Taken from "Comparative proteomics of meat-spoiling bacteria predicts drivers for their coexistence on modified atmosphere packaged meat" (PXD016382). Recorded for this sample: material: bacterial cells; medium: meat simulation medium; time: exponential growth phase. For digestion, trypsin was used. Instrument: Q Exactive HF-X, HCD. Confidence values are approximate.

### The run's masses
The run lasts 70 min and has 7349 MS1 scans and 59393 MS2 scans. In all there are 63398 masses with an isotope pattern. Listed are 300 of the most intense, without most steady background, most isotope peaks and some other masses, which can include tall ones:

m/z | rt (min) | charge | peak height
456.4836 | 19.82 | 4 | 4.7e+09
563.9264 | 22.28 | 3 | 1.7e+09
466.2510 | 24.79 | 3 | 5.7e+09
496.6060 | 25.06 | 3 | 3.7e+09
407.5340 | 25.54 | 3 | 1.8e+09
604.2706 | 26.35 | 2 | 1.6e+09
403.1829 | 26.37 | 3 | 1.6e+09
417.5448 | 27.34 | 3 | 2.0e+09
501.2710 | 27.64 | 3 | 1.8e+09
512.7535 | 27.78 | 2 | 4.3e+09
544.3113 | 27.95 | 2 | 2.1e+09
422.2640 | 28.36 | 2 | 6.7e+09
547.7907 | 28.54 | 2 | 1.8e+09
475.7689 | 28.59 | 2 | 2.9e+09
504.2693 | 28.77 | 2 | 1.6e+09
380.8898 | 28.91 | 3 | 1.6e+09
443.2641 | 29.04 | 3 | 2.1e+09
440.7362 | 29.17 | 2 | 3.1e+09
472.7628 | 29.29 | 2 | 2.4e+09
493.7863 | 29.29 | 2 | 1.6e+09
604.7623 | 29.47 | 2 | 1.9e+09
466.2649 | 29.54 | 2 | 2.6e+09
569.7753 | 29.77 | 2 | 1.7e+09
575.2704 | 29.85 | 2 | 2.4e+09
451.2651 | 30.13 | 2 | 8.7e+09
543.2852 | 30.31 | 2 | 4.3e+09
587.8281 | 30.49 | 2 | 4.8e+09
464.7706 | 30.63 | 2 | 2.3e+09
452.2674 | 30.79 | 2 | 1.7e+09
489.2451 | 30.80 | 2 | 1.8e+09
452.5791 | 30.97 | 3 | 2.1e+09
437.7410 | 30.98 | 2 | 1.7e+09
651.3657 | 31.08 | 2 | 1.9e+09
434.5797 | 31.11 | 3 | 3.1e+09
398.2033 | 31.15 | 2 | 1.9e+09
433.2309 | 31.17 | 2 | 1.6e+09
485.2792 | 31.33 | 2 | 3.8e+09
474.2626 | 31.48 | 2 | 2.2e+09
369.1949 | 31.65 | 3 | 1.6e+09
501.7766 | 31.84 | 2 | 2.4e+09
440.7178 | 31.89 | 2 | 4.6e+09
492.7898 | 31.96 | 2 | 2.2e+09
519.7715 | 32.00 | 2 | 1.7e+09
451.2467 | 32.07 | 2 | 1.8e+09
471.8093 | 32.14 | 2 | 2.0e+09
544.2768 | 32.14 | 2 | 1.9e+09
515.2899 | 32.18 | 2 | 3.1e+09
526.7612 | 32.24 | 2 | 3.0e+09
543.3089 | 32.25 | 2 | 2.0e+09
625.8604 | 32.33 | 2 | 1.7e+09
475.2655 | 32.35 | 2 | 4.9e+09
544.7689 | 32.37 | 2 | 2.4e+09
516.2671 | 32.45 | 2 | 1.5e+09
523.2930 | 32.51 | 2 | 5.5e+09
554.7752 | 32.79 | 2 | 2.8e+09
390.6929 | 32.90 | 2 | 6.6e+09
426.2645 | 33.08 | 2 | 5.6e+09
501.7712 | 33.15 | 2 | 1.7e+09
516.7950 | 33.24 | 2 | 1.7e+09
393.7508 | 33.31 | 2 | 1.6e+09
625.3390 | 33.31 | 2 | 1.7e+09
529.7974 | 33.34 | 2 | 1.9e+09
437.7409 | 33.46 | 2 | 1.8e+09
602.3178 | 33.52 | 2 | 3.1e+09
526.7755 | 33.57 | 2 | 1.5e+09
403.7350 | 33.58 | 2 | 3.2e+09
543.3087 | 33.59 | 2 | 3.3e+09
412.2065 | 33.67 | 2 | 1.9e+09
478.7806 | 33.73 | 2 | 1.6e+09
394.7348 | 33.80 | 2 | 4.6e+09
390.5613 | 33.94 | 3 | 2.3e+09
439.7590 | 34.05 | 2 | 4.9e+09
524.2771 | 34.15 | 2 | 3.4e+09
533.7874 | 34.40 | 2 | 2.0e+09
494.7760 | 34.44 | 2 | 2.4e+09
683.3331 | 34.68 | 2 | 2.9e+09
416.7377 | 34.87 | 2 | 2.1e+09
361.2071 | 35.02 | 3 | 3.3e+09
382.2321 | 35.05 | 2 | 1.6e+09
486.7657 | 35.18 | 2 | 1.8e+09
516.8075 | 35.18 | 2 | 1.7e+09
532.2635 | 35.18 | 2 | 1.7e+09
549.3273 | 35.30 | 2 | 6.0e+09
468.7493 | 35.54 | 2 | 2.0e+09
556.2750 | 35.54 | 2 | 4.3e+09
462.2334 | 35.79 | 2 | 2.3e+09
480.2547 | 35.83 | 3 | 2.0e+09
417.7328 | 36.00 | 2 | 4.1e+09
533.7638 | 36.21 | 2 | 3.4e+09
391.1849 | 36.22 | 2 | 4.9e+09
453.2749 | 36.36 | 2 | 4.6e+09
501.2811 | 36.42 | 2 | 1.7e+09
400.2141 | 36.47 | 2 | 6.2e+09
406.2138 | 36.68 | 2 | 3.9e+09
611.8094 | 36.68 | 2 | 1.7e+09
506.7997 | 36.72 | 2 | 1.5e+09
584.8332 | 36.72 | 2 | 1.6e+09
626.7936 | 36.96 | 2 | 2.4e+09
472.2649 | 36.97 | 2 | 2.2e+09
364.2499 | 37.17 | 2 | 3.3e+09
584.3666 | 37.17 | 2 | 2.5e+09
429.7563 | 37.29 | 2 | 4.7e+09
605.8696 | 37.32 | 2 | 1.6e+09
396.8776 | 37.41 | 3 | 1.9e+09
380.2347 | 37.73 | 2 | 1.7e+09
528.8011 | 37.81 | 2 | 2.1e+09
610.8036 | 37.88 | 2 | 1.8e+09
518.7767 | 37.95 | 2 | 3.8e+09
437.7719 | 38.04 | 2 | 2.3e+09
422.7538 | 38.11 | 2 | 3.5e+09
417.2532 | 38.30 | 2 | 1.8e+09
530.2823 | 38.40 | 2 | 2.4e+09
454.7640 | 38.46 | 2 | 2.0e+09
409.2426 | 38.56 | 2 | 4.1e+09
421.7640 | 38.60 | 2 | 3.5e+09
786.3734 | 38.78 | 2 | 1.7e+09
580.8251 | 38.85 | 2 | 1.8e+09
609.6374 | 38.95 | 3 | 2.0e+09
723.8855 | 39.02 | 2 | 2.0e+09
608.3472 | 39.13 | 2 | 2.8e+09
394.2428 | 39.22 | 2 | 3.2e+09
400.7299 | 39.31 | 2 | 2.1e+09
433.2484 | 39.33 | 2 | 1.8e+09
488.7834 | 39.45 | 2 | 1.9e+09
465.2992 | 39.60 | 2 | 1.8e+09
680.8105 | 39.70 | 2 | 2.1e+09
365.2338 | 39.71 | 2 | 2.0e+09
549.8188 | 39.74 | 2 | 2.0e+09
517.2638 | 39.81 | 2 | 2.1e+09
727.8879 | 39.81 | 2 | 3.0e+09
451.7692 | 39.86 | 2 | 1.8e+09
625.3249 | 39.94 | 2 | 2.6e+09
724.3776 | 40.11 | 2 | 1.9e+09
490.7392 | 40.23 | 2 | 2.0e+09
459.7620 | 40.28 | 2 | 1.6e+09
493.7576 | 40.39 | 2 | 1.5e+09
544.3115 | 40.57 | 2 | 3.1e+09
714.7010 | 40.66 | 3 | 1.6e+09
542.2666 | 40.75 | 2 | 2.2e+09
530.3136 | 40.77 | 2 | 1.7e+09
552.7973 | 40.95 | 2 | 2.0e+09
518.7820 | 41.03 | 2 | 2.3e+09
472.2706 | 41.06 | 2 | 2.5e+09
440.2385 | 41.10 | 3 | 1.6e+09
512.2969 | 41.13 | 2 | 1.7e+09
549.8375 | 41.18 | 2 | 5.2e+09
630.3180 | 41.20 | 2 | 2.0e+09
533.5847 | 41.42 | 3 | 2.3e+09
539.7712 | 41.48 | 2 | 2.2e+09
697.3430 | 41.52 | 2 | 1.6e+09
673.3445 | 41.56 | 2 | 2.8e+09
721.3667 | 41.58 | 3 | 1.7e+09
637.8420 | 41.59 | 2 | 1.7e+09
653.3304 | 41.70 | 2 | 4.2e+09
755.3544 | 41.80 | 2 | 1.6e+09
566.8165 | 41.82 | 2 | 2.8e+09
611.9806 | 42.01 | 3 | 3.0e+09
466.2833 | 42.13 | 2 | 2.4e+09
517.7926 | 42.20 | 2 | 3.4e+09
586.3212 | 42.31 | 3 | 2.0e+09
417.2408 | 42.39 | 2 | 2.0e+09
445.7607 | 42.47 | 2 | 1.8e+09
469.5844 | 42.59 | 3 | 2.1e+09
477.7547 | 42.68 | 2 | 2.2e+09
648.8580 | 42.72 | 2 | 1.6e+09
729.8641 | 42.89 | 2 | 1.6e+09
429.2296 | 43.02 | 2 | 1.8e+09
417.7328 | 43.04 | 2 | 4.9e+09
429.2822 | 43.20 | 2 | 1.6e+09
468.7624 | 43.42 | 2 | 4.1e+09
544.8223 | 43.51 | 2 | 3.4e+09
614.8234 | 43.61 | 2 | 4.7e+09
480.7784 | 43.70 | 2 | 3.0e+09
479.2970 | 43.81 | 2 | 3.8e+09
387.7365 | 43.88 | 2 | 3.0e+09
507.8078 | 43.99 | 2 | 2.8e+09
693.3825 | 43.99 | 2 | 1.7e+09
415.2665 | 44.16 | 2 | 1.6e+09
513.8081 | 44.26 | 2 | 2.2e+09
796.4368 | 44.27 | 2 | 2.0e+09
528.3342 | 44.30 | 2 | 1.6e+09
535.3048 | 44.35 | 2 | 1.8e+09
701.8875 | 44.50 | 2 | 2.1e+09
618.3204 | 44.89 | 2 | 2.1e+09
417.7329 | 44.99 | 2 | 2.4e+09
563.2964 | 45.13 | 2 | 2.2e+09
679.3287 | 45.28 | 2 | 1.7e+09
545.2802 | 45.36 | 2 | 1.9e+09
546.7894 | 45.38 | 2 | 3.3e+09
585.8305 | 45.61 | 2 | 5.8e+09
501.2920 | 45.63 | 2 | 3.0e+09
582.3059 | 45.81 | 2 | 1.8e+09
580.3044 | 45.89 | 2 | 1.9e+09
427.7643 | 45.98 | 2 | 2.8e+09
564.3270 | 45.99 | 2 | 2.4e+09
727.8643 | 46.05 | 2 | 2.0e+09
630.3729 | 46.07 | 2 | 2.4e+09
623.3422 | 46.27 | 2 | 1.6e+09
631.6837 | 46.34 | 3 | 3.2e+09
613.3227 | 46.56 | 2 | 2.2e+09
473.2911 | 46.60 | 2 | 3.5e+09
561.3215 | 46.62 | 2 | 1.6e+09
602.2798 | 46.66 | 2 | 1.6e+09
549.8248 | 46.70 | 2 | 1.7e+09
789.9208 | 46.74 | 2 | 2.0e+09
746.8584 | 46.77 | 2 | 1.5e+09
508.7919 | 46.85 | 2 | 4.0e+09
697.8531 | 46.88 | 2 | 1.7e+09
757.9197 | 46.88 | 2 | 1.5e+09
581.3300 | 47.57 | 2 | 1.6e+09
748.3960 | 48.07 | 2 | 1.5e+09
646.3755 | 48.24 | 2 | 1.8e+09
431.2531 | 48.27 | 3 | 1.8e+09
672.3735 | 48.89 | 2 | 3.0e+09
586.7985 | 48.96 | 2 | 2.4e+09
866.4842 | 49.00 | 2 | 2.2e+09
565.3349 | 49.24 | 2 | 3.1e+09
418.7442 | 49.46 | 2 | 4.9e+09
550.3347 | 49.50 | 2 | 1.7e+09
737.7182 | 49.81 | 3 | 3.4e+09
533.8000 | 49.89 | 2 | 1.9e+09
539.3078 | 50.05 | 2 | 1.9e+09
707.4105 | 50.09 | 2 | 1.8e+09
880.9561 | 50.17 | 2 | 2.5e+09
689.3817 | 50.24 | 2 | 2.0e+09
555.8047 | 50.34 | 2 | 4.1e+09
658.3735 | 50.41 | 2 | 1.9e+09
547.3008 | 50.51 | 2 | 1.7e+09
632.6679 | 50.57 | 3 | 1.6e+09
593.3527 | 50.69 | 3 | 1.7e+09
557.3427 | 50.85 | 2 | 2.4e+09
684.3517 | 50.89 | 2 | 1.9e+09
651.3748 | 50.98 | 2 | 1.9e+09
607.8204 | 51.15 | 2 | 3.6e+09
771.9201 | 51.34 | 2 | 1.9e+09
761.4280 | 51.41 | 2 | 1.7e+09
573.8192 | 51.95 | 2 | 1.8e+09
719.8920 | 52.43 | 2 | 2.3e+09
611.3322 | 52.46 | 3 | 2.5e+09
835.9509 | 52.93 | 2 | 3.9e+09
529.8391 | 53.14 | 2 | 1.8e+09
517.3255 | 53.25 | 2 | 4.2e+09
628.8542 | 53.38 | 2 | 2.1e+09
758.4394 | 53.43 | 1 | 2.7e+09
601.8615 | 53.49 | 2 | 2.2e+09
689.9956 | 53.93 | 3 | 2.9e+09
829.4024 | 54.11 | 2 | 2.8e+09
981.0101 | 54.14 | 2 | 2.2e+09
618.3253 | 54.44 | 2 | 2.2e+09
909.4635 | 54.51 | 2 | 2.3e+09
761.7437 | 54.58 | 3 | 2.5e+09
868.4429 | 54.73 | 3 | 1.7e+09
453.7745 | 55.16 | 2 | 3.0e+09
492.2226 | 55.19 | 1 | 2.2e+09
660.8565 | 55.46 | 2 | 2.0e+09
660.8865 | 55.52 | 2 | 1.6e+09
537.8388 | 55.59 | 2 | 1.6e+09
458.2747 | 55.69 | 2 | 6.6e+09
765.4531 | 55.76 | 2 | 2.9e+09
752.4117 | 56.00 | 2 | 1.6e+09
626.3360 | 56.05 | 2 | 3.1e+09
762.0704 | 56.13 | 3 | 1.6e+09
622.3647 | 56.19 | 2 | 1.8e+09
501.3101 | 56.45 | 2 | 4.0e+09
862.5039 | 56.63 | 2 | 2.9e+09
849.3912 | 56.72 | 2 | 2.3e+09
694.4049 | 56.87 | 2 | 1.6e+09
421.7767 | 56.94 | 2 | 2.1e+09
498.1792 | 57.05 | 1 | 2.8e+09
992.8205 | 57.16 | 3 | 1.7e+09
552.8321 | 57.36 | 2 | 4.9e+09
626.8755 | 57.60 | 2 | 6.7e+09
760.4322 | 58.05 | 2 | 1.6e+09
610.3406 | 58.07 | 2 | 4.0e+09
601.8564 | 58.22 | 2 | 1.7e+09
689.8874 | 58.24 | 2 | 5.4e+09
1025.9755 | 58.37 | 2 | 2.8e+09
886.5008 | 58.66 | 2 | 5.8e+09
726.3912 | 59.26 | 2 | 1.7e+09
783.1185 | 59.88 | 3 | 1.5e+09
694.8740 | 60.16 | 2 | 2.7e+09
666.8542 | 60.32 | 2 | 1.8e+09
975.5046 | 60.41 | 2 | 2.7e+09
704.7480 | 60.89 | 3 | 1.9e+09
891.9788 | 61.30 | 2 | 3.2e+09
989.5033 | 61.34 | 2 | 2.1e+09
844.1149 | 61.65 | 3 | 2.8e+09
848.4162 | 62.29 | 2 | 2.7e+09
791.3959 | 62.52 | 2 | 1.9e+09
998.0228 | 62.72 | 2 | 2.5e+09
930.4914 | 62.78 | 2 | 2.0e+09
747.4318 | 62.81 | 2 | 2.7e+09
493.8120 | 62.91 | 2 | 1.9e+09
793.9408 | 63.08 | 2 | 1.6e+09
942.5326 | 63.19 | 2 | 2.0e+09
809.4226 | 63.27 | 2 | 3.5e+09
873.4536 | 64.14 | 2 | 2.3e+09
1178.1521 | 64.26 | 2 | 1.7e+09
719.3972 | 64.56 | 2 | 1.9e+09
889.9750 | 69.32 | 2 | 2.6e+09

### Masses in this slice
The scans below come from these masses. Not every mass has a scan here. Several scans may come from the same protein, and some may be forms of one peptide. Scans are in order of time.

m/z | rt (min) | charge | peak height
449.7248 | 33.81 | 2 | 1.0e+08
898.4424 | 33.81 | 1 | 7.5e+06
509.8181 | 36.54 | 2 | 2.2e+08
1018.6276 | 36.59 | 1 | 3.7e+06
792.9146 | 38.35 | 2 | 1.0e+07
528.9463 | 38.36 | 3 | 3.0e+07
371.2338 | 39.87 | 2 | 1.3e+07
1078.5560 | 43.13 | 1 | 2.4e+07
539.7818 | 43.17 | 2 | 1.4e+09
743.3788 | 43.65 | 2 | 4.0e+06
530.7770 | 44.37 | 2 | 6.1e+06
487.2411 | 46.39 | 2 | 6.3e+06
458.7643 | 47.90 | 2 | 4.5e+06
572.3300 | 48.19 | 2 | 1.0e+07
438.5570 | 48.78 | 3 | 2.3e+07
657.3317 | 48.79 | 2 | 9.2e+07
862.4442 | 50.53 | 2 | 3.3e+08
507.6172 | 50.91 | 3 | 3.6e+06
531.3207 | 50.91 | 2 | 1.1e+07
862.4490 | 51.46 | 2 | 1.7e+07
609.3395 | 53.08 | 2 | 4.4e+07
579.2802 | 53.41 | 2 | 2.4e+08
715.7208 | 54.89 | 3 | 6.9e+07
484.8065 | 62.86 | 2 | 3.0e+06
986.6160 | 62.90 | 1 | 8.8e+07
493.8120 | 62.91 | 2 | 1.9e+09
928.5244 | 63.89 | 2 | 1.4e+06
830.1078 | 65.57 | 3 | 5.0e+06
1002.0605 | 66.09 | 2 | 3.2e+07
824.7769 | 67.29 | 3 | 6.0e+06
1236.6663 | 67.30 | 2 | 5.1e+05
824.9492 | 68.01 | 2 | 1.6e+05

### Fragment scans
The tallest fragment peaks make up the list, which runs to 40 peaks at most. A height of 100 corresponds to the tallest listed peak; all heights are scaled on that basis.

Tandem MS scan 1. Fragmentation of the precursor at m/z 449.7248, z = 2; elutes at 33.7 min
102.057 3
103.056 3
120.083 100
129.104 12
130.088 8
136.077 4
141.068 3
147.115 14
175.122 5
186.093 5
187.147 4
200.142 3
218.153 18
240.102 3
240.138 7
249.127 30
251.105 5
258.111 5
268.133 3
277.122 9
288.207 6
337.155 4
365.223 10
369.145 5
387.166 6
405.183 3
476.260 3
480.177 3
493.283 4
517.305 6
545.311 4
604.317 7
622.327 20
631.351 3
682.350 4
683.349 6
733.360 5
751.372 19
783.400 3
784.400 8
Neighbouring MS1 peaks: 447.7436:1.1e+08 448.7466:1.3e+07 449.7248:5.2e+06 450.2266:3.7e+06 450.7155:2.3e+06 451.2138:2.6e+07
Fragment assignments:
m/z 147.115: y1
m/z 218.153: y2
m/z 365.223: y3
m/z 493.283: y4
m/z 622.327: y5
m/z 751.372: y6
m/z 277.122: b2
m/z 129.104: y1-H2O
m/z 130.088: y1-NH3
m/z 200.142: y2-H2O
m/z 476.260: y4-NH3
m/z 604.317: y5-H2O
m/z 733.360: y6-H2O
m/z 249.127: a2
m/z 240.102: EQ-H2O internal
m/z 258.111: EQ internal
m/z 405.183: EQF internal
m/z 102.057: immonium E
m/z 120.083: immonium F
Candidate: FEEQFAK, very high, 99%
Source protein: Flavodoxin domain-containing protein (KIJ12_08410, A0A9Q3SWP5)

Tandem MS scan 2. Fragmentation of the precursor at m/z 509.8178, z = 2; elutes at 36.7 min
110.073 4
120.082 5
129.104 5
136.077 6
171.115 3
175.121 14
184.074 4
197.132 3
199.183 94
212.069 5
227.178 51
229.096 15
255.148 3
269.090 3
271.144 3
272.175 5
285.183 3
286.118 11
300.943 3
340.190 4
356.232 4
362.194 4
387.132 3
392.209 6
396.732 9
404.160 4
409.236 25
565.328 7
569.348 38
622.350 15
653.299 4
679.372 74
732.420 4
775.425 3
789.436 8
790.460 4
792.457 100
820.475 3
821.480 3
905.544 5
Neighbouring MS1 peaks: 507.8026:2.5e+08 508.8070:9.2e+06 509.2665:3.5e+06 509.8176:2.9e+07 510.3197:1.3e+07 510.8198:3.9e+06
Fragment assignments:
m/z 175.121: y1
m/z 409.236: y3
m/z 565.328: y5
m/z 622.350: y6
m/z 679.372: y7
m/z 340.190: y7^2+
m/z 792.457: y8
m/z 396.732: y8^2+
m/z 905.544: y9
m/z 227.178: b2
m/z 392.209: y3-NH3
m/z 775.425: y8-NH3
m/z 199.183: a2
m/z 171.115: LG internal
m/z 197.132: VP internal
m/z 271.144: GGGV internal
m/z 110.073: immonium H
Candidate: IILGGGVPHR, very high, 98%
Source protein: Fructokinase (C122C_0952, A0A9Q3SY96)

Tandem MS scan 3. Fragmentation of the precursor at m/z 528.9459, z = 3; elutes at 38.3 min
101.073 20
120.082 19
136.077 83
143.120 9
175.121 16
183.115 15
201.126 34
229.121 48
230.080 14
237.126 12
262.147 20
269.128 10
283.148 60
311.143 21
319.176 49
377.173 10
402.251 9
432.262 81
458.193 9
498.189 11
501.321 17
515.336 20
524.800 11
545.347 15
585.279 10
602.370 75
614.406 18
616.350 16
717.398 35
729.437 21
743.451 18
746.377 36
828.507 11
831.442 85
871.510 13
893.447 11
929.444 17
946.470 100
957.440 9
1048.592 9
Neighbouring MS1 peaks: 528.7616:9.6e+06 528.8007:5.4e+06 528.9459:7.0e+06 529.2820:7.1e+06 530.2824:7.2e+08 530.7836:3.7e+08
Fragment assignments:
m/z 175.121: y1
m/z 501.321: y4
m/z 616.350: y5
m/z 729.437: y6
m/z 828.507: y7
m/z 1048.592: y9
m/z 524.800: y9^2+
m/z 101.073: immonium Q
m/z 136.077: immonium Y
Candidate: GSQTYGYVLDTPKR, high, 90%
Source protein: Fructokinase (C122C_0952, A0A9Q3SY96)
Apparently also in the isolation window: ANGAEVLINR (2+), giving y3 402.251, y4 515.336, y5 614.406, y6 743.451, y8 871.510

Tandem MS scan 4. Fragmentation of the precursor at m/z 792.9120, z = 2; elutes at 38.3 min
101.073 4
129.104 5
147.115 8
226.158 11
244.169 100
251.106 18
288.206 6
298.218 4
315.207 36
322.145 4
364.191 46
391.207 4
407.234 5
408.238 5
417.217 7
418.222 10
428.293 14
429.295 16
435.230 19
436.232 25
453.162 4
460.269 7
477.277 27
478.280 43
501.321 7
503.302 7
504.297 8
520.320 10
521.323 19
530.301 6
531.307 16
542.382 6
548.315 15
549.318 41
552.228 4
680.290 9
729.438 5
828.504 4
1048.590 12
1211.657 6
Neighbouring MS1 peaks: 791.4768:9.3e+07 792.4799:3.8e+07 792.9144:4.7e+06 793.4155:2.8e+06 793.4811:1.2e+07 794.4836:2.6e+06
The same neutral mass as scan 3, in a different charge state and at about the same time. Recurring here: scan 3's y4, y6, y7 and y9.
Fragment assignments:
m/z 501.321: y4
m/z 729.438: y6
m/z 828.504: y7
m/z 1048.590: y9
m/z 1211.657: y10
m/z 101.073: immonium Q
Candidate: GSQTYGYVLDTPKR, high, 90%
Source protein: Fructokinase (C122C_0952, A0A9Q3SY96)

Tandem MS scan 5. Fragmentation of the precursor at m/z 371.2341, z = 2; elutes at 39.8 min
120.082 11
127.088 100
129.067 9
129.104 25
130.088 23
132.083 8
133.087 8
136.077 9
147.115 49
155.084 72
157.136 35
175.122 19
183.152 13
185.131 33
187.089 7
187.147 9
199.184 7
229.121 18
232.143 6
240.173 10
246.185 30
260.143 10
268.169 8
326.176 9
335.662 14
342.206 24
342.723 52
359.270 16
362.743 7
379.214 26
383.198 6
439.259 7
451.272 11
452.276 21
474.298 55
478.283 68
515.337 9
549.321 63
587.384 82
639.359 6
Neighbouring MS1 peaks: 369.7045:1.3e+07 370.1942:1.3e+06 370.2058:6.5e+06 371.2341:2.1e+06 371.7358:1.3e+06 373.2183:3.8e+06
Fragment assignments:
m/z 147.115: y1
m/z 246.185: y2
m/z 359.270: y3
m/z 474.298: y4
m/z 587.384: y5
m/z 342.723: y6^2+
m/z 155.084: b2
m/z 268.169: b3
m/z 383.198: b4
m/z 129.104: y1-H2O
m/z 130.088: y1-NH3
m/z 127.088: a2
m/z 240.173: a3
m/z 229.121: ID internal
m/z 326.176: PID internal
m/z 342.206: IDI internal
m/z 439.259: PIDI internal
Candidate: GPIDIVK, very high, 99%
Source protein: Fructokinase (C122C_0952, A0A9Q3SY96)

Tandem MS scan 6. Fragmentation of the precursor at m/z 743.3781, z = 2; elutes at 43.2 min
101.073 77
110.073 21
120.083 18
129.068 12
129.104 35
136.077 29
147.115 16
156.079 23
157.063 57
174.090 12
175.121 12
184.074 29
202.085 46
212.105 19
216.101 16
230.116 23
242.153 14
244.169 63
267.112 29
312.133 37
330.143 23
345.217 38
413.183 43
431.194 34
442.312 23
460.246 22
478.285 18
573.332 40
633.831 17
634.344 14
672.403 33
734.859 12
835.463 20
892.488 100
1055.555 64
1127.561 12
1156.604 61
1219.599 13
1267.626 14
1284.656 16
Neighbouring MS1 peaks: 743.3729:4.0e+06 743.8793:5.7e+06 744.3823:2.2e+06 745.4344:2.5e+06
Fragment assignments:
m/z 147.115: y1
m/z 244.169: y2
m/z 345.217: y3
m/z 460.246: y4
m/z 573.332: y5
m/z 672.403: y6
m/z 835.463: y7
m/z 892.488: y8
m/z 1055.555: y9
m/z 1156.604: y10
m/z 1284.656: y11
m/z 202.085: b2
m/z 330.143: b3
m/z 431.194: b4
m/z 129.104: y1-H2O
m/z 1267.626: y11-NH3
m/z 633.831: y11-H2O^2+
m/z 184.074: b2-H2O
m/z 312.133: b3-H2O
m/z 413.183: b4-H2O
m/z 174.090: a2
m/z 734.859: parent-NH3^2+
m/z 212.105: QT-H2O internal
m/z 216.101: SQ internal
m/z 230.116: QT internal
m/z 101.073: immonium Q
m/z 136.077: immonium Y
Candidate: (+57.02)-GSQTYGYVLDTPK, moderate, 70% / other, very low, 30%
Source protein: Fructokinase (C122C_0952, A0A9Q3SY96), if the peptide is right

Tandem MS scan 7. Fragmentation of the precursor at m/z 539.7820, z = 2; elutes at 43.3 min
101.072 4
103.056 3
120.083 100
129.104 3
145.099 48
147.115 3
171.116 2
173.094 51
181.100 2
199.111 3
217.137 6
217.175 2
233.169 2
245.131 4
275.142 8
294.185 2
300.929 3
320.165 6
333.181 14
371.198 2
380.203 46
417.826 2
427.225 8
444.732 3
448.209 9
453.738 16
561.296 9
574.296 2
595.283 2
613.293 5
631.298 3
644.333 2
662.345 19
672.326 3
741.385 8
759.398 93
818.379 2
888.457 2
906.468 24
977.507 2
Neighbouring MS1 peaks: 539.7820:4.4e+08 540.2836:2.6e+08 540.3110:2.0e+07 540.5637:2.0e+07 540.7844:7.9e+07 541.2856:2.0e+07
Fragment assignments:
m/z 147.115: y1
m/z 333.181: y3
m/z 448.209: y4
m/z 561.296: y5
m/z 662.345: y6
m/z 759.398: y7
m/z 380.203: y7^2+
m/z 906.468: y8
m/z 453.738: y8^2+
m/z 977.507: y9
m/z 173.094: b2
m/z 320.165: b3
m/z 129.104: y1-H2O
m/z 644.333: y6-H2O
m/z 741.385: y7-H2O
m/z 371.198: y7-H2O^2+
m/z 888.457: y8-H2O
m/z 444.732: y8-H2O^2+
m/z 145.099: a2
m/z 171.116: PT-CO internal
m/z 181.100: PT-H2O internal
m/z 199.111: PT internal
m/z 217.137: FP-CO internal
m/z 245.131: FP internal
m/z 427.225: PTLD internal
m/z 613.293: PTLDGE internal
m/z 120.083: immonium F
Candidate: TAFPTLDGEK, very high, 99%
Source protein: Fructokinase (C122C_0952, A0A9Q3SY96)

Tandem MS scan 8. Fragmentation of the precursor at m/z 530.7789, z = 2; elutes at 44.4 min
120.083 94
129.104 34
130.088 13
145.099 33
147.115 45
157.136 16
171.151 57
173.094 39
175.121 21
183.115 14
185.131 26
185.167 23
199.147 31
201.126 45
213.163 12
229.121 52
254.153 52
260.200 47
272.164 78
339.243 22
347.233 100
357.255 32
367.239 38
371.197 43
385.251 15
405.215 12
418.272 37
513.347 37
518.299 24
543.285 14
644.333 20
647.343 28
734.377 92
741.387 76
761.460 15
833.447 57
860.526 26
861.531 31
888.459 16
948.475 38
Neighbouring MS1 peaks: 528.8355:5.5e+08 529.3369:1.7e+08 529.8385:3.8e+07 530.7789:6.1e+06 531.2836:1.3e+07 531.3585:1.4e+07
Relative to scan 7, this peptide measures about 18.01 Da lighter. Recurring here: that scan's b2 and y1. Moved by the same mass, divided by the ion's charge: scan 7's y5 to 543.285, y6 to 644.333, y7 to 741.387, y7^2+ to 371.197, y8 to 888.459.
Fragment assignments:
m/z 147.115: y1
m/z 543.285: y5
m/z 644.333: y6
m/z 741.387: y7
m/z 371.197: y7^2+
m/z 888.459: y8
m/z 173.094: b2
m/z 129.104: y1-H2O
m/z 130.088: y1-NH3
m/z 145.099: a2
m/z 120.083: immonium F
Candidate: TAFPTLD(-18.01)GEK, low, 60% / TAFPTLDGE(-18.01)K, very low, 25% / other, very low, 15%
Source protein: Fructokinase (C122C_0952, A0A9Q3SY96)

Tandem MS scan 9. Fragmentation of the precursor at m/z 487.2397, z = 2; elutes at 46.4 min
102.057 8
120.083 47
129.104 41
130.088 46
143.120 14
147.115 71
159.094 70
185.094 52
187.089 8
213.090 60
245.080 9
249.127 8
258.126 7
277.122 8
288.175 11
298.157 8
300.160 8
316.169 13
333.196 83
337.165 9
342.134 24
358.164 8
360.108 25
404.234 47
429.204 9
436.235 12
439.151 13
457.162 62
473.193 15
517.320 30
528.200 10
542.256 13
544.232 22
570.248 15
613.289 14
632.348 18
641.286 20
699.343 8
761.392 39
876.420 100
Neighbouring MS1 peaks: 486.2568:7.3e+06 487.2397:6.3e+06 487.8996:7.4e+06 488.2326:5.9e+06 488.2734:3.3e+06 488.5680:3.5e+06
Fragment assignments:
m/z 147.115: y1
m/z 333.196: y2
m/z 404.234: y3
m/z 517.320: y4
m/z 632.348: y5
m/z 761.392: y6
m/z 876.420: y7
m/z 213.090: b2
m/z 342.134: b3
m/z 457.162: b4
m/z 570.248: b5
m/z 641.286: b6
m/z 129.104: y1-H2O
m/z 130.088: y1-NH3
m/z 316.169: y2-NH3
m/z 439.151: b4-H2O
m/z 185.094: a2
m/z 542.256: a5
m/z 613.289: a6
m/z 245.080: DE internal
m/z 258.126: AW internal
m/z 300.160: DIA internal
m/z 358.164: EDI internal
m/z 360.108: DED internal
m/z 429.204: EDIA internal
m/z 473.193: DEDI internal
m/z 102.057: immonium E
m/z 159.094: immonium W
Candidate: PDEDIAWK, very high, 99%
Source protein: Fructokinase (C122C_0952, A0A9Q3SY96)

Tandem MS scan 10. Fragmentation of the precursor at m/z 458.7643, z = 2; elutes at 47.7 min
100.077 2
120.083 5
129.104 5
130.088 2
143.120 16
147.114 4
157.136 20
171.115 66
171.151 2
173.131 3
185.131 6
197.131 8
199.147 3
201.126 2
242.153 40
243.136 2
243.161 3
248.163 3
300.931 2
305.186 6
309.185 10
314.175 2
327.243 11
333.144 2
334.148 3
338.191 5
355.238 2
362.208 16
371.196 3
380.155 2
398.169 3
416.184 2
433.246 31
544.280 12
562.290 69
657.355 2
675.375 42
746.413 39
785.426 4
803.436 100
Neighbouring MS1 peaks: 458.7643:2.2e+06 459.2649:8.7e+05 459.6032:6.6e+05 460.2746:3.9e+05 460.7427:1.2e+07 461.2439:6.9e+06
Fragment assignments:
m/z 147.114: y1
m/z 248.163: y2
m/z 305.186: y3
m/z 362.208: y4
m/z 433.246: y5
m/z 562.290: y6
m/z 675.375: y7
m/z 338.191: y7^2+
m/z 746.413: y8
m/z 803.436: y9
m/z 171.115: b2
m/z 242.153: b3
m/z 355.238: b4
m/z 129.104: y1-H2O
m/z 130.088: y1-NH3
m/z 544.280: y6-H2O
m/z 785.426: y9-H2O
m/z 143.120: a2
m/z 327.243: a4
m/z 157.136: AI-CO internal
m/z 185.131: AI internal
m/z 243.136: IE internal
m/z 314.175: AIE internal
m/z 371.196: GAIE internal
Candidate: LGAIEAGGTK, very high, 99%
Source protein: Fructokinase (C122C_0952, A0A9Q3SY96)

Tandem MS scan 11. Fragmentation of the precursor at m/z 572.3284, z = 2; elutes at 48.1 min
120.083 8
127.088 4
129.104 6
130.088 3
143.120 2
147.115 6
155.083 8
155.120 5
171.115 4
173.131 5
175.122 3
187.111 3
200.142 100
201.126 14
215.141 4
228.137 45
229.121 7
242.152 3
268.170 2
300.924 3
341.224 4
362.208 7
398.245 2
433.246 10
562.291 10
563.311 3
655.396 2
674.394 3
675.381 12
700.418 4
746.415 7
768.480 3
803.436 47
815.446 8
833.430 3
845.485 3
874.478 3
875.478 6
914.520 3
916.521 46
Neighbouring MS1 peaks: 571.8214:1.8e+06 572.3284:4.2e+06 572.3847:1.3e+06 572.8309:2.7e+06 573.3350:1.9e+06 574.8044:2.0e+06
Compared with scan 10, the neutral mass is about 227.13 Da heavier. Recurring here: that scan's y1, y4, y5, y6, y7, y8 and y9. Shifted by that mass: that scan's b2 to 398.245 (b4 here).
Fragment assignments:
m/z 147.115: y1
m/z 362.208: y4
m/z 433.246: y5
m/z 562.291: y6
m/z 675.381: y7
m/z 746.415: y8
m/z 803.436: y9
m/z 916.521: y10
m/z 228.137: b2
m/z 341.224: b3
m/z 398.245: b4
m/z 129.104: y1-H2O
m/z 130.088: y1-NH3
m/z 200.142: a2
m/z 143.120: LG-CO internal
m/z 171.115: LG internal
m/z 242.152: LGA internal
Candidate: (+57.02)-GLLGAIEAGGTK, moderate, 65% / other, very low, 35%
Source protein: Fructokinase (C122C_0952, A0A9Q3SY96), if the peptide is right

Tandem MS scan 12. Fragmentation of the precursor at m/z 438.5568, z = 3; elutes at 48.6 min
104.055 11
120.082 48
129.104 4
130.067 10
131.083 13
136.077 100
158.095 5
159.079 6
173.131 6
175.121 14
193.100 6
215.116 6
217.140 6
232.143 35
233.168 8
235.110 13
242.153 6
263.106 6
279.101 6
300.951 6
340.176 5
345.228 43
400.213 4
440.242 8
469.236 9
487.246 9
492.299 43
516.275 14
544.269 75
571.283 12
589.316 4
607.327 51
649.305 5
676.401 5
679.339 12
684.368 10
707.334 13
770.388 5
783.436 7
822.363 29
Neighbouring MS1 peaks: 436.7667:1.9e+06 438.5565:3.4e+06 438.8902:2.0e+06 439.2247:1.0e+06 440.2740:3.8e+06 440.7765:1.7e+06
Fragment assignments:
m/z 175.121: y1
m/z 232.143: y2
m/z 345.228: y3
m/z 492.299: y4
m/z 607.327: y5
m/z 770.388: y6
m/z 400.213: b3
m/z 487.246: b4
m/z 544.269: b5
m/z 707.334: b6
m/z 822.363: b7
m/z 158.095: y1-NH3
m/z 215.116: y2-NH3
m/z 589.316: y5-H2O
m/z 469.236: b4-H2O
m/z 516.275: a5
m/z 679.339: a6
m/z 235.110: DF-CO internal
m/z 263.106: DF internal
m/z 279.101: YD internal
m/z 120.082: immonium F
m/z 136.077: immonium Y
Candidate: RGWSGYDFLGR, very high, 99%
Source protein: Fructokinase (C122C_0952, A0A9Q3SY96)

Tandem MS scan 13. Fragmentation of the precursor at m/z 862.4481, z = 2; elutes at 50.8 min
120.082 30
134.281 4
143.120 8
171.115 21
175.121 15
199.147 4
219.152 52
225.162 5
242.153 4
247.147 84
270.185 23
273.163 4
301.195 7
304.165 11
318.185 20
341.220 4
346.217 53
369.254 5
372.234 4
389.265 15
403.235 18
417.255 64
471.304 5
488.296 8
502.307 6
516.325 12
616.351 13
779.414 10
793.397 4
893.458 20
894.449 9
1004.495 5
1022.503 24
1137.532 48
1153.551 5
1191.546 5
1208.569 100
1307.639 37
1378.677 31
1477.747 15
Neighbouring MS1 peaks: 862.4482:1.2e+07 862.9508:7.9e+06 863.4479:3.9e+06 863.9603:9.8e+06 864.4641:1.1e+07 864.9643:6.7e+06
Fragment assignments:
m/z 175.121: y1
m/z 304.165: y2
m/z 403.235: y3
m/z 502.307: y4
m/z 616.351: y5
m/z 779.414: y6
m/z 893.458: y7
m/z 1022.503: y8
m/z 1137.532: y9
m/z 1208.569: y10
m/z 1307.639: y11
m/z 1378.677: y12
m/z 1477.747: y13
m/z 247.147: b2
m/z 346.217: b3
m/z 417.255: b4
m/z 516.325: b5
m/z 1004.495: y8-H2O
m/z 1191.546: y10-NH3
m/z 219.152: a2
m/z 143.120: VA-CO internal
m/z 171.115: VA internal
m/z 199.147: VV internal
m/z 242.153: AVA internal
m/z 270.185: VVA internal
m/z 341.220: VAVA internal
m/z 369.254: VVAV internal
m/z 120.082: immonium F
Candidate: FVVAVADENYNVVER, very high, 99%
Source protein: Fructokinase (C122C_0952, A0A9Q3SY96)

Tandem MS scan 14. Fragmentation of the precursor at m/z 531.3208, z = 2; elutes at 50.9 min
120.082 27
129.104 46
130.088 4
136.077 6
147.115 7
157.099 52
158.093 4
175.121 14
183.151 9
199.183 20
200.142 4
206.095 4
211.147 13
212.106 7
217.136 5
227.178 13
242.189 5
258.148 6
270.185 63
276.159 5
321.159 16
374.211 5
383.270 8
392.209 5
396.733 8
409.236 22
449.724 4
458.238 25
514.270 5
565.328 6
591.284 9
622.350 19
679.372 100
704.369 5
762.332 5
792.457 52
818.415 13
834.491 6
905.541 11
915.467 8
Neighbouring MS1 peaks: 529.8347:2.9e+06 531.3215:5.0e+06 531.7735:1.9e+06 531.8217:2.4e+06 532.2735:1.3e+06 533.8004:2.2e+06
Compared with scan 2, this peptide measures about 43.01 Da heavier. Shared peaks include that scan's y1, y3, y5, y6, y7, y8, y8^2+ and y9. Moved by the same mass: that scan's b2 to 270.185.
Fragment assignments:
m/z 175.121: y1
m/z 409.236: y3
m/z 565.328: y5
m/z 622.350: y6
m/z 679.372: y7
m/z 792.457: y8
m/z 396.733: y8^2+
m/z 905.541: y9
m/z 157.099: b1
m/z 270.185: b2
m/z 383.270: b3
m/z 158.093: y1-NH3
m/z 392.209: y3-NH3
m/z 129.104: a1
m/z 242.189: a2
m/z 199.183: IL-CO internal
m/z 227.178: IL internal
Candidate: (+43.01)-IILGGGVPHR, high, 90%
Source protein: Fructokinase (C122C_0952, A0A9Q3SY96)

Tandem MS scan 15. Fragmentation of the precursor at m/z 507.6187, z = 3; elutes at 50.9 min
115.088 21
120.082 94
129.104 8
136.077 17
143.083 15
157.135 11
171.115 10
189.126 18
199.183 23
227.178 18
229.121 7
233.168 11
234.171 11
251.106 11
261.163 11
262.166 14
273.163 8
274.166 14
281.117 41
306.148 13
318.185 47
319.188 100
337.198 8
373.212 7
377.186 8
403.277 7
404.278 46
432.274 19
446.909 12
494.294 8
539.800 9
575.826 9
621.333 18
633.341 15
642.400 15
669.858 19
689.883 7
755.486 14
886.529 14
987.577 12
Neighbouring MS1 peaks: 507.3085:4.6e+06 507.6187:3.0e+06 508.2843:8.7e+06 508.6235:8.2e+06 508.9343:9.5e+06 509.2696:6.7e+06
Fragment assignments:
m/z 373.212: y3
m/z 642.400: y5
m/z 755.486: y6
m/z 886.529: y7
m/z 987.577: y8
m/z 494.294: y8^2+
m/z 575.826: y9^2+
m/z 633.341: y10^2+
m/z 689.883: y11^2+
m/z 143.083: b2
m/z 129.104: y1-H2O
m/z 115.088: a2
m/z 136.077: immonium Y
Candidate: AALDYTMILRPEK, very high, 99%
Source protein: Fructokinase (C122C_0952, A0A9Q3SY96)

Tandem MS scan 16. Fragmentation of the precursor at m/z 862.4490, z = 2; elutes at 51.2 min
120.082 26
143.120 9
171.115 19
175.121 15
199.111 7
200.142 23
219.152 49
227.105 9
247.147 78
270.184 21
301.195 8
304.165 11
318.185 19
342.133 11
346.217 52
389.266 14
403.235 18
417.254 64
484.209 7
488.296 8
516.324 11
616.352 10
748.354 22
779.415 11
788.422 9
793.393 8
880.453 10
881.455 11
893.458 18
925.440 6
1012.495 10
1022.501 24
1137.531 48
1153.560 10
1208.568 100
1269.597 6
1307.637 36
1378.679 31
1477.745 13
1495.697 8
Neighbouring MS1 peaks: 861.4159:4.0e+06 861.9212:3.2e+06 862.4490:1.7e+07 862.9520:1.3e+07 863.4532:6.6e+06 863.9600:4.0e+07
Same precursor as scan 13 and at about the same time. The peaks in common include scan 13's y6, y7, y8, y9, y10, y11, y12 and y13.
Fragment assignments:
m/z 175.121: y1
m/z 304.165: y2
m/z 403.235: y3
m/z 616.352: y5
m/z 779.415: y6
m/z 893.458: y7
m/z 1022.501: y8
m/z 1137.531: y9
m/z 1208.568: y10
m/z 1307.637: y11
m/z 1378.679: y12
m/z 1477.745: y13
m/z 247.147: b2
m/z 346.217: b3
m/z 417.254: b4
m/z 516.324: b5
m/z 219.152: a2
m/z 143.120: VA-CO internal
m/z 171.115: VA internal
m/z 270.184: VVA internal
m/z 120.082: immonium F
Candidate: FVVAVADENYNVVER, very high, 99%
Source protein: Fructokinase (C122C_0952, A0A9Q3SY96)

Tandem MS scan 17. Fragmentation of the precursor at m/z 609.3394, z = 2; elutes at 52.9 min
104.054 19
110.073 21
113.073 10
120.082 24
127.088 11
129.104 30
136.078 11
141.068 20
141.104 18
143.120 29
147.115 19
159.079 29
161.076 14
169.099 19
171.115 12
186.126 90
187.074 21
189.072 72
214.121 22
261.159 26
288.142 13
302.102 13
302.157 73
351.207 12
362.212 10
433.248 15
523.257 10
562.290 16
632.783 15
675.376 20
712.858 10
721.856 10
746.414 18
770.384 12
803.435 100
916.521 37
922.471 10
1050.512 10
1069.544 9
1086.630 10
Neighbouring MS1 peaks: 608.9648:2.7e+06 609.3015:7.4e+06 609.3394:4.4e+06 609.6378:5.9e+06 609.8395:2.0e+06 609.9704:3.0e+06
Against scan 10, this peptide measures about 301.15 Da heavier. The peaks in common include that scan's y1, y4, y5, y6, y7, y8 and y9.
Fragment assignments:
m/z 147.115: y1
m/z 362.212: y4
m/z 433.248: y5
m/z 562.290: y6
m/z 675.376: y7
m/z 746.414: y8
m/z 803.435: y9
m/z 916.521: y10
m/z 1086.630: y12
m/z 189.072: b2
m/z 302.157: b3
m/z 129.104: y1-H2O
m/z 161.076: a2
m/z 141.068: GT-H2O internal
m/z 143.120: GL-CO internal
m/z 159.079: GT internal
m/z 171.115: GL internal
m/z 104.054: immonium M
Candidate: MGLLGAIEAGGTK, very high, 99%
Source protein: Fructokinase (C122C_0952, A0A9Q3SY96)

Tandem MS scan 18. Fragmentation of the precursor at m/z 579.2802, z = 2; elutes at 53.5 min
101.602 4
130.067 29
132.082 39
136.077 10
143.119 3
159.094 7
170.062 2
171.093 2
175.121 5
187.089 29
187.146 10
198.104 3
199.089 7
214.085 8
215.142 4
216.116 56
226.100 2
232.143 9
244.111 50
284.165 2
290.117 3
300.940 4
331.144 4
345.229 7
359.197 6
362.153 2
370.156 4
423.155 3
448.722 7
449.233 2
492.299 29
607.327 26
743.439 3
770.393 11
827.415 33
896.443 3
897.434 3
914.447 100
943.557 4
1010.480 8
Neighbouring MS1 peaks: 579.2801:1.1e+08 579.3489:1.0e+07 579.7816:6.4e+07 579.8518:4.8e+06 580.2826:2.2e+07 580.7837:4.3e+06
Compared with scan 12, this peptide measures about 156.10 Da lighter. Shared peaks include that scan's y1, y2, y3, y4, y5 and y6. Shifted by that mass: scan 12's b3 to 244.111 (b2 here), b4 to 331.144 (b3 here).
Fragment assignments:
m/z 175.121: y1
m/z 232.143: y2
m/z 345.229: y3
m/z 492.299: y4
m/z 607.327: y5
m/z 770.393: y6
m/z 827.415: y7
m/z 914.447: y8
m/z 244.111: b2
m/z 331.144: b3
m/z 896.443: y8-H2O
m/z 448.722: y8-H2O^2+
m/z 226.100: b2-H2O
m/z 370.156: b4-H2O
m/z 216.116: a2
m/z 423.155: SGYD internal
m/z 136.077: immonium Y
m/z 159.094: immonium W
Candidate: GWSGYDFLGR, very high, 99%
Source protein: Fructokinase (C122C_0952, A0A9Q3SY96)

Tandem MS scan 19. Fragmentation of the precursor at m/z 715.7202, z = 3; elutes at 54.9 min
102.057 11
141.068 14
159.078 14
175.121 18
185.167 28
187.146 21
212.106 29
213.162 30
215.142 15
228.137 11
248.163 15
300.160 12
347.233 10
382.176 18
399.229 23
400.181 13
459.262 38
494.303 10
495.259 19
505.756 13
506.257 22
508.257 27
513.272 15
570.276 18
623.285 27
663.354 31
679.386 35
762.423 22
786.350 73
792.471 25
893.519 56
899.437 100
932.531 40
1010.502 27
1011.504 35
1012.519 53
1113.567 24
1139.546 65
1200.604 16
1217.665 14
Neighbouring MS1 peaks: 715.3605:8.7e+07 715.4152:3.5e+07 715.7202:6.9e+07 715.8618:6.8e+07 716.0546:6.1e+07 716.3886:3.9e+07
Fragment assignments:
m/z 248.163: y2
m/z 347.233: y3
m/z 494.303: y4
m/z 679.386: y6
m/z 792.471: y7
m/z 893.519: y8
m/z 228.137: b2
m/z 1010.502: b9
m/z 505.756: b9^2+
m/z 1139.546: b10
m/z 570.276: b10^2+
m/z 102.057: immonium E
m/z 1011.504: b9 isotope
Candidate: INLRPDDADEITLNAFVTK, very high, 99%
Source protein: Flavodoxin domain-containing protein (KIJ12_08410, A0A9Q3SWP5)
Apparently also in the isolation window: GTASTILYDAFDR (2+), giving b2 159.078, y1 175.121, y4 508.257, y5 623.285, y6 786.350, y7 899.437, y8 1012.519, y9 1113.567, y10 1200.604

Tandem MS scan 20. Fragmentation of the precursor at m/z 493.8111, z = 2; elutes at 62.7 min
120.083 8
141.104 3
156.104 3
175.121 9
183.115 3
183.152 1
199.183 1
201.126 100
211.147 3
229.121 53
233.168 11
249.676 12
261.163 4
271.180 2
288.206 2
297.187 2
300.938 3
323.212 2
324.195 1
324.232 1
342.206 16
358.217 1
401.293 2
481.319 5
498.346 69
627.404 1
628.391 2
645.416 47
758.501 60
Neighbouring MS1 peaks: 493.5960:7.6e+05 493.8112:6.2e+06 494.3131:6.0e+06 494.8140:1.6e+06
Fragment assignments:
m/z 175.121: y1
m/z 288.206: y2
m/z 401.293: y3
m/z 498.346: y4
m/z 249.676: y4^2+
m/z 645.416: y5
m/z 323.212: y5^2+
m/z 758.501: y6
m/z 229.121: b2
m/z 342.206: b3
m/z 271.180: y2-NH3
m/z 481.319: y4-NH3
m/z 628.391: y5-NH3
m/z 324.195: b3-H2O
m/z 201.126: a2
m/z 183.152: PL-CO internal
m/z 211.147: PL internal
m/z 233.168: LF-CO internal
m/z 261.163: LF internal
m/z 324.232: PLI internal
m/z 358.217: LFP internal
m/z 120.083: immonium F
Candidate: DILFPLIR, very high, 99%
Source protein: Fructokinase (C122C_0952, A0A9Q3SY96)

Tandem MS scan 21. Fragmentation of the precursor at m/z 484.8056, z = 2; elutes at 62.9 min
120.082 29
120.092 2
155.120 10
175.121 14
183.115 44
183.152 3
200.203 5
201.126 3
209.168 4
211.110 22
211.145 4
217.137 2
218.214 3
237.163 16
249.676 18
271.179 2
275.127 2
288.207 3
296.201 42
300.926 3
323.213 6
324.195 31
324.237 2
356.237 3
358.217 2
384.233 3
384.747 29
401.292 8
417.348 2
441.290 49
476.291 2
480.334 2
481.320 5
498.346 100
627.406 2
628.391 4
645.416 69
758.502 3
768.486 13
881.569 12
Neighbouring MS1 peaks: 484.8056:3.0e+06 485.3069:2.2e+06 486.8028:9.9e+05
Against scan 20, the neutral mass is about 18.01 Da lighter. Recurring here: scan 20's y1, y2, y3, y4, y4^2+, y5, y5^2+ and y6. Moved by the same mass: scan 20's b2 to 211.110, b3 to 324.195.
Fragment assignments:
m/z 175.121: y1
m/z 288.207: y2
m/z 401.292: y3
m/z 498.346: y4
m/z 249.676: y4^2+
m/z 645.416: y5
m/z 323.213: y5^2+
m/z 758.502: y6
m/z 211.110: b2
m/z 324.195: b3
m/z 271.179: y2-NH3
m/z 480.334: y4-H2O
m/z 481.320: y4-NH3
m/z 628.391: y5-NH3
m/z 183.115: a2
m/z 296.201: a3
m/z 476.291: parent-NH3^2+
m/z 183.152: PL-CO internal
m/z 211.145: PL internal
m/z 358.217: LFP internal
m/z 120.082: immonium F
Candidate: D(-18.01)ILFPLIR, high, 90%
Source protein: Fructokinase (C122C_0952, A0A9Q3SY96)

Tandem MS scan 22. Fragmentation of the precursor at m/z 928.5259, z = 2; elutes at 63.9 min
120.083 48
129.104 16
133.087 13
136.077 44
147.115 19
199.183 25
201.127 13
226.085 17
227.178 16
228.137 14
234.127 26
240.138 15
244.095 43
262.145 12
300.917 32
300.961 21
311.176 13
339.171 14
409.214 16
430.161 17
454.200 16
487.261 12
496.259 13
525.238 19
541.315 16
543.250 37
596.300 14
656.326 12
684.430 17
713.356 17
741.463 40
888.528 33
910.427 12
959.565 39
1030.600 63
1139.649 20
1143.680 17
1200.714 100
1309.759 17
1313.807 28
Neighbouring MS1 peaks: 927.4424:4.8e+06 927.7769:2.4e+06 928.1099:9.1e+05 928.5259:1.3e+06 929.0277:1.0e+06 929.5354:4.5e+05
Fragment assignments:
m/z 147.115: y1
m/z 684.430: y6
m/z 741.463: y7
m/z 888.528: y8
m/z 959.565: y9
m/z 1030.600: y10
m/z 1143.680: y11
m/z 1200.714: y12
m/z 1313.807: y13
m/z 244.095: b2
m/z 543.250: b5
m/z 656.326: b6
m/z 713.356: b7
m/z 129.104: y1-H2O
m/z 226.085: b2-H2O
m/z 339.171: b3-H2O
m/z 454.200: b4-H2O
m/z 525.238: b5-H2O
m/z 228.137: NI internal
m/z 120.083: immonium F
Candidate: ENIDAIGIAAFGPIDIVK, very high, 99%
Source protein: Fructokinase (C122C_0952, A0A9Q3SY96)

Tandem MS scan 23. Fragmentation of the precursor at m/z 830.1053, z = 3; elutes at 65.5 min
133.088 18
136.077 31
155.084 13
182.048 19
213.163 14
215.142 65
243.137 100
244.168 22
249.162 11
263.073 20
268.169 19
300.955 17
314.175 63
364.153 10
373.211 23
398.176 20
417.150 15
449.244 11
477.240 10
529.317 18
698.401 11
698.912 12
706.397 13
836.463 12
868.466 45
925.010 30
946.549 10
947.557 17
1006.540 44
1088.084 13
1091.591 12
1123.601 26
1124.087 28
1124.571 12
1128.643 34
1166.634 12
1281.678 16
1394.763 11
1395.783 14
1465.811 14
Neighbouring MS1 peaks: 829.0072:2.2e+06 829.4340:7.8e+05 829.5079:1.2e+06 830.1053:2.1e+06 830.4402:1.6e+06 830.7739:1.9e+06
Fragment assignments:
m/z 373.211: y3
m/z 529.317: y4
m/z 1166.634: y9
m/z 1281.678: y10
m/z 1394.763: y11
m/z 868.466: y15^2+
m/z 925.010: y16^2+
m/z 1006.540: y17^2+
m/z 1088.084: y18^2+
m/z 1123.601: y19^2+
m/z 243.137: b2
m/z 314.175: b3
m/z 477.240: b4
m/z 836.463: y15-CH4SO^2+
m/z 1091.591: y19-CH4SO^2+
m/z 215.142: a2
m/z 449.244: a4
m/z 364.153: EAY internal
m/z 398.176: AYY internal
m/z 136.077: immonium Y
Candidate: IEAYYIAQAALDYTM(+15.99)ILRPEK, high, 90%
Source protein: Fructokinase (C122C_0952, A0A9Q3SY96)

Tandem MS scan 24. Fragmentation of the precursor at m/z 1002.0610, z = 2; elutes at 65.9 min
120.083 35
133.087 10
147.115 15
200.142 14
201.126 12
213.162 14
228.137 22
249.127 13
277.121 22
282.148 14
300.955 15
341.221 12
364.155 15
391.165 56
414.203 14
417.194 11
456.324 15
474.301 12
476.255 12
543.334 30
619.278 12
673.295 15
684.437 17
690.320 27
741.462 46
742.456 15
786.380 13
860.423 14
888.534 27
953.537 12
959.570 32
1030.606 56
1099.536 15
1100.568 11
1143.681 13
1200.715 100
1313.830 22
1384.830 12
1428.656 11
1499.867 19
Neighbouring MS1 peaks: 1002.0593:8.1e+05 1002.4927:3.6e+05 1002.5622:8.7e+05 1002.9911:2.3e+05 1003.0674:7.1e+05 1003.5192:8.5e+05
Against scan 22, this peptide measures about 147.07 Da heavier. Shared peaks include scan 22's y1, y6, y7, y8, y9, y10, y11 and y12. Shifted by that mass: scan 22's b2 to 391.165 (b3 here), b5 to 690.320 (b6 here), b7 to 860.423 (b8 here).
Fragment assignments:
m/z 147.115: y1
m/z 474.301: y4
m/z 684.437: y6
m/z 741.462: y7
m/z 888.534: y8
m/z 959.570: y9
m/z 1030.606: y10
m/z 1143.681: y11
m/z 1200.715: y12
m/z 1384.830: y14
m/z 1499.867: y15
m/z 277.121: b2
m/z 391.165: b3
m/z 619.278: b5
m/z 690.320: b6
m/z 860.423: b8
m/z 673.295: b6-NH3
m/z 786.380: b7-NH3
m/z 249.127: a2
m/z 200.142: NI-CO internal
m/z 213.162: IV internal
m/z 228.137: NI internal
m/z 414.203: NIDA internal
m/z 120.083: immonium F
Candidate: FENIDAIGIAAFGPIDIVK, very high, 99%
Source protein: Fructokinase (C122C_0952, A0A9Q3SY96)

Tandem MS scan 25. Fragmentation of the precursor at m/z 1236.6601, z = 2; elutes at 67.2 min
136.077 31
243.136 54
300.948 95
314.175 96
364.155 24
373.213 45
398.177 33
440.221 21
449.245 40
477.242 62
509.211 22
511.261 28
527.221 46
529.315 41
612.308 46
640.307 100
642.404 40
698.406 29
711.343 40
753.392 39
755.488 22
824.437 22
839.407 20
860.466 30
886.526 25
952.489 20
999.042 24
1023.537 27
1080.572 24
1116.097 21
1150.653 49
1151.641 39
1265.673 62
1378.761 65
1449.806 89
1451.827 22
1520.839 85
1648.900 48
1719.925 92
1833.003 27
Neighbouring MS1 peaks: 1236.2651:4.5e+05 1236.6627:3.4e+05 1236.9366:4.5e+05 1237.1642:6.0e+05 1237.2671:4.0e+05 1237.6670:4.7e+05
Relative to scan 23, the neutral mass is about 15.99 Da lighter. Shared peaks include scan 23's b2, b3, b4, y3 and y4. Shifted by that mass, divided by the ion's charge: that scan's y9 to 1150.653, y10 to 1265.673, y11 to 1378.761, y15^2+ to 860.466.
Fragment assignments:
m/z 373.213: y3
m/z 529.315: y4
m/z 642.404: y5
m/z 755.488: y6
m/z 886.526: y7
m/z 1150.653: y9
m/z 1265.673: y10
m/z 1378.761: y11
m/z 1449.806: y12
m/z 1520.839: y13
m/z 1648.900: y14
m/z 1719.925: y15
m/z 860.466: y15^2+
m/z 1833.003: y16
m/z 243.136: b2
m/z 314.175: b3
m/z 477.242: b4
m/z 640.307: b5
m/z 753.392: b6
m/z 824.437: b7
m/z 952.489: b8
m/z 1023.537: b9
m/z 449.245: a4
m/z 612.308: a5
m/z 364.155: EAY internal
m/z 398.177: AYY internal
m/z 440.221: YYI internal
m/z 511.261: AYYI internal
m/z 527.221: EAYY internal
m/z 136.077: immonium Y
Candidate: IEAYYIAQAALDYTMILRPEK, very high, 99%
Source protein: Fructokinase (C122C_0952, A0A9Q3SY96)

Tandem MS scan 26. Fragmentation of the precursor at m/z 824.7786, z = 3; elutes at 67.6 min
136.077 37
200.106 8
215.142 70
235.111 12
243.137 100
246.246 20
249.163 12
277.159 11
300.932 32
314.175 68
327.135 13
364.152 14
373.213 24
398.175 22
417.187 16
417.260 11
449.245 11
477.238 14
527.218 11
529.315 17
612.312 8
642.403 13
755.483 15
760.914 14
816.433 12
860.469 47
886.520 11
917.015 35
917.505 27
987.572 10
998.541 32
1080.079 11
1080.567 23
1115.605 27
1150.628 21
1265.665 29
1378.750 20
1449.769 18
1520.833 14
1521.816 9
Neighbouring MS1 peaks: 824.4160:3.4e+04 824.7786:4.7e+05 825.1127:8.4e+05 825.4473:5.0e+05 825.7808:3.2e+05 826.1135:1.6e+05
The same neutral mass as scan 25, in a different charge state and at about the same time. Shared peaks include scan 25's y5, y6, y7, y9, y10, y11, y13 and y15^2+.
Fragment assignments:
m/z 373.213: y3
m/z 529.315: y4
m/z 642.403: y5
m/z 755.483: y6
m/z 886.520: y7
m/z 987.572: y8
m/z 1150.628: y9
m/z 1265.665: y10
m/z 1378.750: y11
m/z 1449.769: y12
m/z 1520.833: y13
m/z 760.914: y13^2+
m/z 860.469: y15^2+
m/z 917.015: y16^2+
m/z 998.541: y17^2+
m/z 1080.079: y18^2+
m/z 1115.605: y19^2+
m/z 243.137: b2
m/z 314.175: b3
m/z 477.238: b4
m/z 816.433: y14-NH3^2+
m/z 215.142: a2
m/z 449.245: a4
m/z 200.106: AQ internal
m/z 235.111: AY internal
m/z 249.163: YI-CO internal
m/z 277.159: YI internal
m/z 327.135: YY internal
m/z 364.152: EAY internal
m/z 398.175: AYY internal
m/z 527.218: EAYY internal
m/z 136.077: immonium Y
Candidate: IEAYYIAQAALDYTMILRPEK, very high, 99%
Source protein: Fructokinase (C122C_0952, A0A9Q3SY96)

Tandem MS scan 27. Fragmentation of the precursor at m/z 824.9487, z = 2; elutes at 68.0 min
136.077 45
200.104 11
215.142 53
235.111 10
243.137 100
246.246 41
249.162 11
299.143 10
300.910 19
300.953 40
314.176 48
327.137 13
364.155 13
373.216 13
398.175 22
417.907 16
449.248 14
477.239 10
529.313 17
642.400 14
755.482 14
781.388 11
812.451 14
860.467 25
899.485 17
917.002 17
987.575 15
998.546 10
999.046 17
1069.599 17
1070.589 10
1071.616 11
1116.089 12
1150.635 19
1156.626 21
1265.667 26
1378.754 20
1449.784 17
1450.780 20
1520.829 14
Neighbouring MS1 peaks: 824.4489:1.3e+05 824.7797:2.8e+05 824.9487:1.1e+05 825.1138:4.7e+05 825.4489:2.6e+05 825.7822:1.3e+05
Relative to scan 15, the neutral mass is about 128.05 Da heavier. Recurring here: scan 15's y3, y5, y6 and y8.
Fragment assignments:
m/z 373.216: y3
m/z 529.313: y4
m/z 642.400: y5
m/z 755.482: y6
m/z 987.575: y8
m/z 1150.635: y9
m/z 1265.667: y10
m/z 1378.754: y11
m/z 1449.784: y12
m/z 1520.829: y13
m/z 200.104: b2
m/z 136.077: immonium Y
m/z 1450.780: y12 isotope
Candidate: QAALDYTMILRPEK, very high, 99%
Source protein: Fructokinase (C122C_0952, A0A9Q3SY96)

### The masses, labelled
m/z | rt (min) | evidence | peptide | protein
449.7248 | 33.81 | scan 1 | FEEQFAK | Flavodoxin domain-containing protein (A0A9Q3SWP5)
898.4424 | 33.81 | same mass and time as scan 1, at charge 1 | FEEQFAK | Flavodoxin domain-containing protein (A0A9Q3SWP5)
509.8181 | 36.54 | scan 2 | IILGGGVPHR | Fructokinase (A0A9Q3SY96)
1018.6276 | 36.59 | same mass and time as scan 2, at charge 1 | IILGGGVPHR | Fructokinase (A0A9Q3SY96)
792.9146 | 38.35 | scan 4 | GSQTYGYVLDTPKR | Fructokinase (A0A9Q3SY96)
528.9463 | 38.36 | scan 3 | GSQTYGYVLDTPKR | Fructokinase (A0A9Q3SY96)
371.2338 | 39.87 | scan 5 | GPIDIVK | Fructokinase (A0A9Q3SY96)
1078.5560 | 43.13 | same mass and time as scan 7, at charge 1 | TAFPTLDGEK | Fructokinase (A0A9Q3SY96)
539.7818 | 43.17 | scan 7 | TAFPTLDGEK | Fructokinase (A0A9Q3SY96)
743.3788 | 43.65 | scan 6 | (+57.02)-GSQTYGYVLDTPK (uncertain) | Fructokinase (A0A9Q3SY96), if the peptide is right
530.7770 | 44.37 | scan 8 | TAFPTLD(-18.01)GEK (site uncertain) | Fructokinase (A0A9Q3SY96)
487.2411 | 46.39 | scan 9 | PDEDIAWK | Fructokinase (A0A9Q3SY96)
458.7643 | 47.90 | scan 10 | LGAIEAGGTK | Fructokinase (A0A9Q3SY96)
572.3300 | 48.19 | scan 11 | (+57.02)-GLLGAIEAGGTK (uncertain) | Fructokinase (A0A9Q3SY96), if the peptide is right
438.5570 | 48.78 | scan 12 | RGWSGYDFLGR | Fructokinase (A0A9Q3SY96)
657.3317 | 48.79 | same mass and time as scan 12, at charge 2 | RGWSGYDFLGR | Fructokinase (A0A9Q3SY96)
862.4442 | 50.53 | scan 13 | FVVAVADENYNVVER | Fructokinase (A0A9Q3SY96)
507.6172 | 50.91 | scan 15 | AALDYTMILRPEK | Fructokinase (A0A9Q3SY96)
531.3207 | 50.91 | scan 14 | (+43.01)-IILGGGVPHR | Fructokinase (A0A9Q3SY96)
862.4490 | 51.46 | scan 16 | FVVAVADENYNVVER | Fructokinase (A0A9Q3SY96)
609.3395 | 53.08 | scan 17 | MGLLGAIEAGGTK | Fructokinase (A0A9Q3SY96)
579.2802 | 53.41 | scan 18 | GWSGYDFLGR | Fructokinase (A0A9Q3SY96)
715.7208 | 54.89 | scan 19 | INLRPDDADEITLNAFVTK | Flavodoxin domain-containing protein (A0A9Q3SWP5)
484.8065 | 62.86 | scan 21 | D(-18.01)ILFPLIR | Fructokinase (A0A9Q3SY96)
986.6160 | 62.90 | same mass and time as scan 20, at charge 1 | DILFPLIR | Fructokinase (A0A9Q3SY96)
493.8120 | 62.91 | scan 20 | DILFPLIR | Fructokinase (A0A9Q3SY96)
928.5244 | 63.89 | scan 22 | ENIDAIGIAAFGPIDIVK | Fructokinase (A0A9Q3SY96)
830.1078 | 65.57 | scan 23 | IEAYYIAQAALDYTM(+15.99)ILRPEK | Fructokinase (A0A9Q3SY96)
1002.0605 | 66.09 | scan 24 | FENIDAIGIAAFGPIDIVK | Fructokinase (A0A9Q3SY96)
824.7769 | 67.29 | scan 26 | IEAYYIAQAALDYTMILRPEK | Fructokinase (A0A9Q3SY96)
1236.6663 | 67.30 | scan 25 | IEAYYIAQAALDYTMILRPEK | Fructokinase (A0A9Q3SY96)
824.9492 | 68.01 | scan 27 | QAALDYTMILRPEK | Fructokinase (A0A9Q3SY96)

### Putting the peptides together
- Scans 1 and 19: 2 peptides of Flavodoxin domain-containing protein (KIJ12_08410, A0A9Q3SWP5). These scans cover residues 105-111 and 123-141 of its 148 residues.
- Scans 2, 3, 4, 5, 7, 8, 9, 10, 12, 13, 14, 15, 16, 17, 18, 20, 21, 22, 23, 24, 25, 26 and 27: 16 peptides of Fructokinase (C122C_0952, A0A9Q3SY96). These scans cover residues 1-38, 50-92 and 200-246 of its 288 residues. Scans 6 and 11 may belong here too.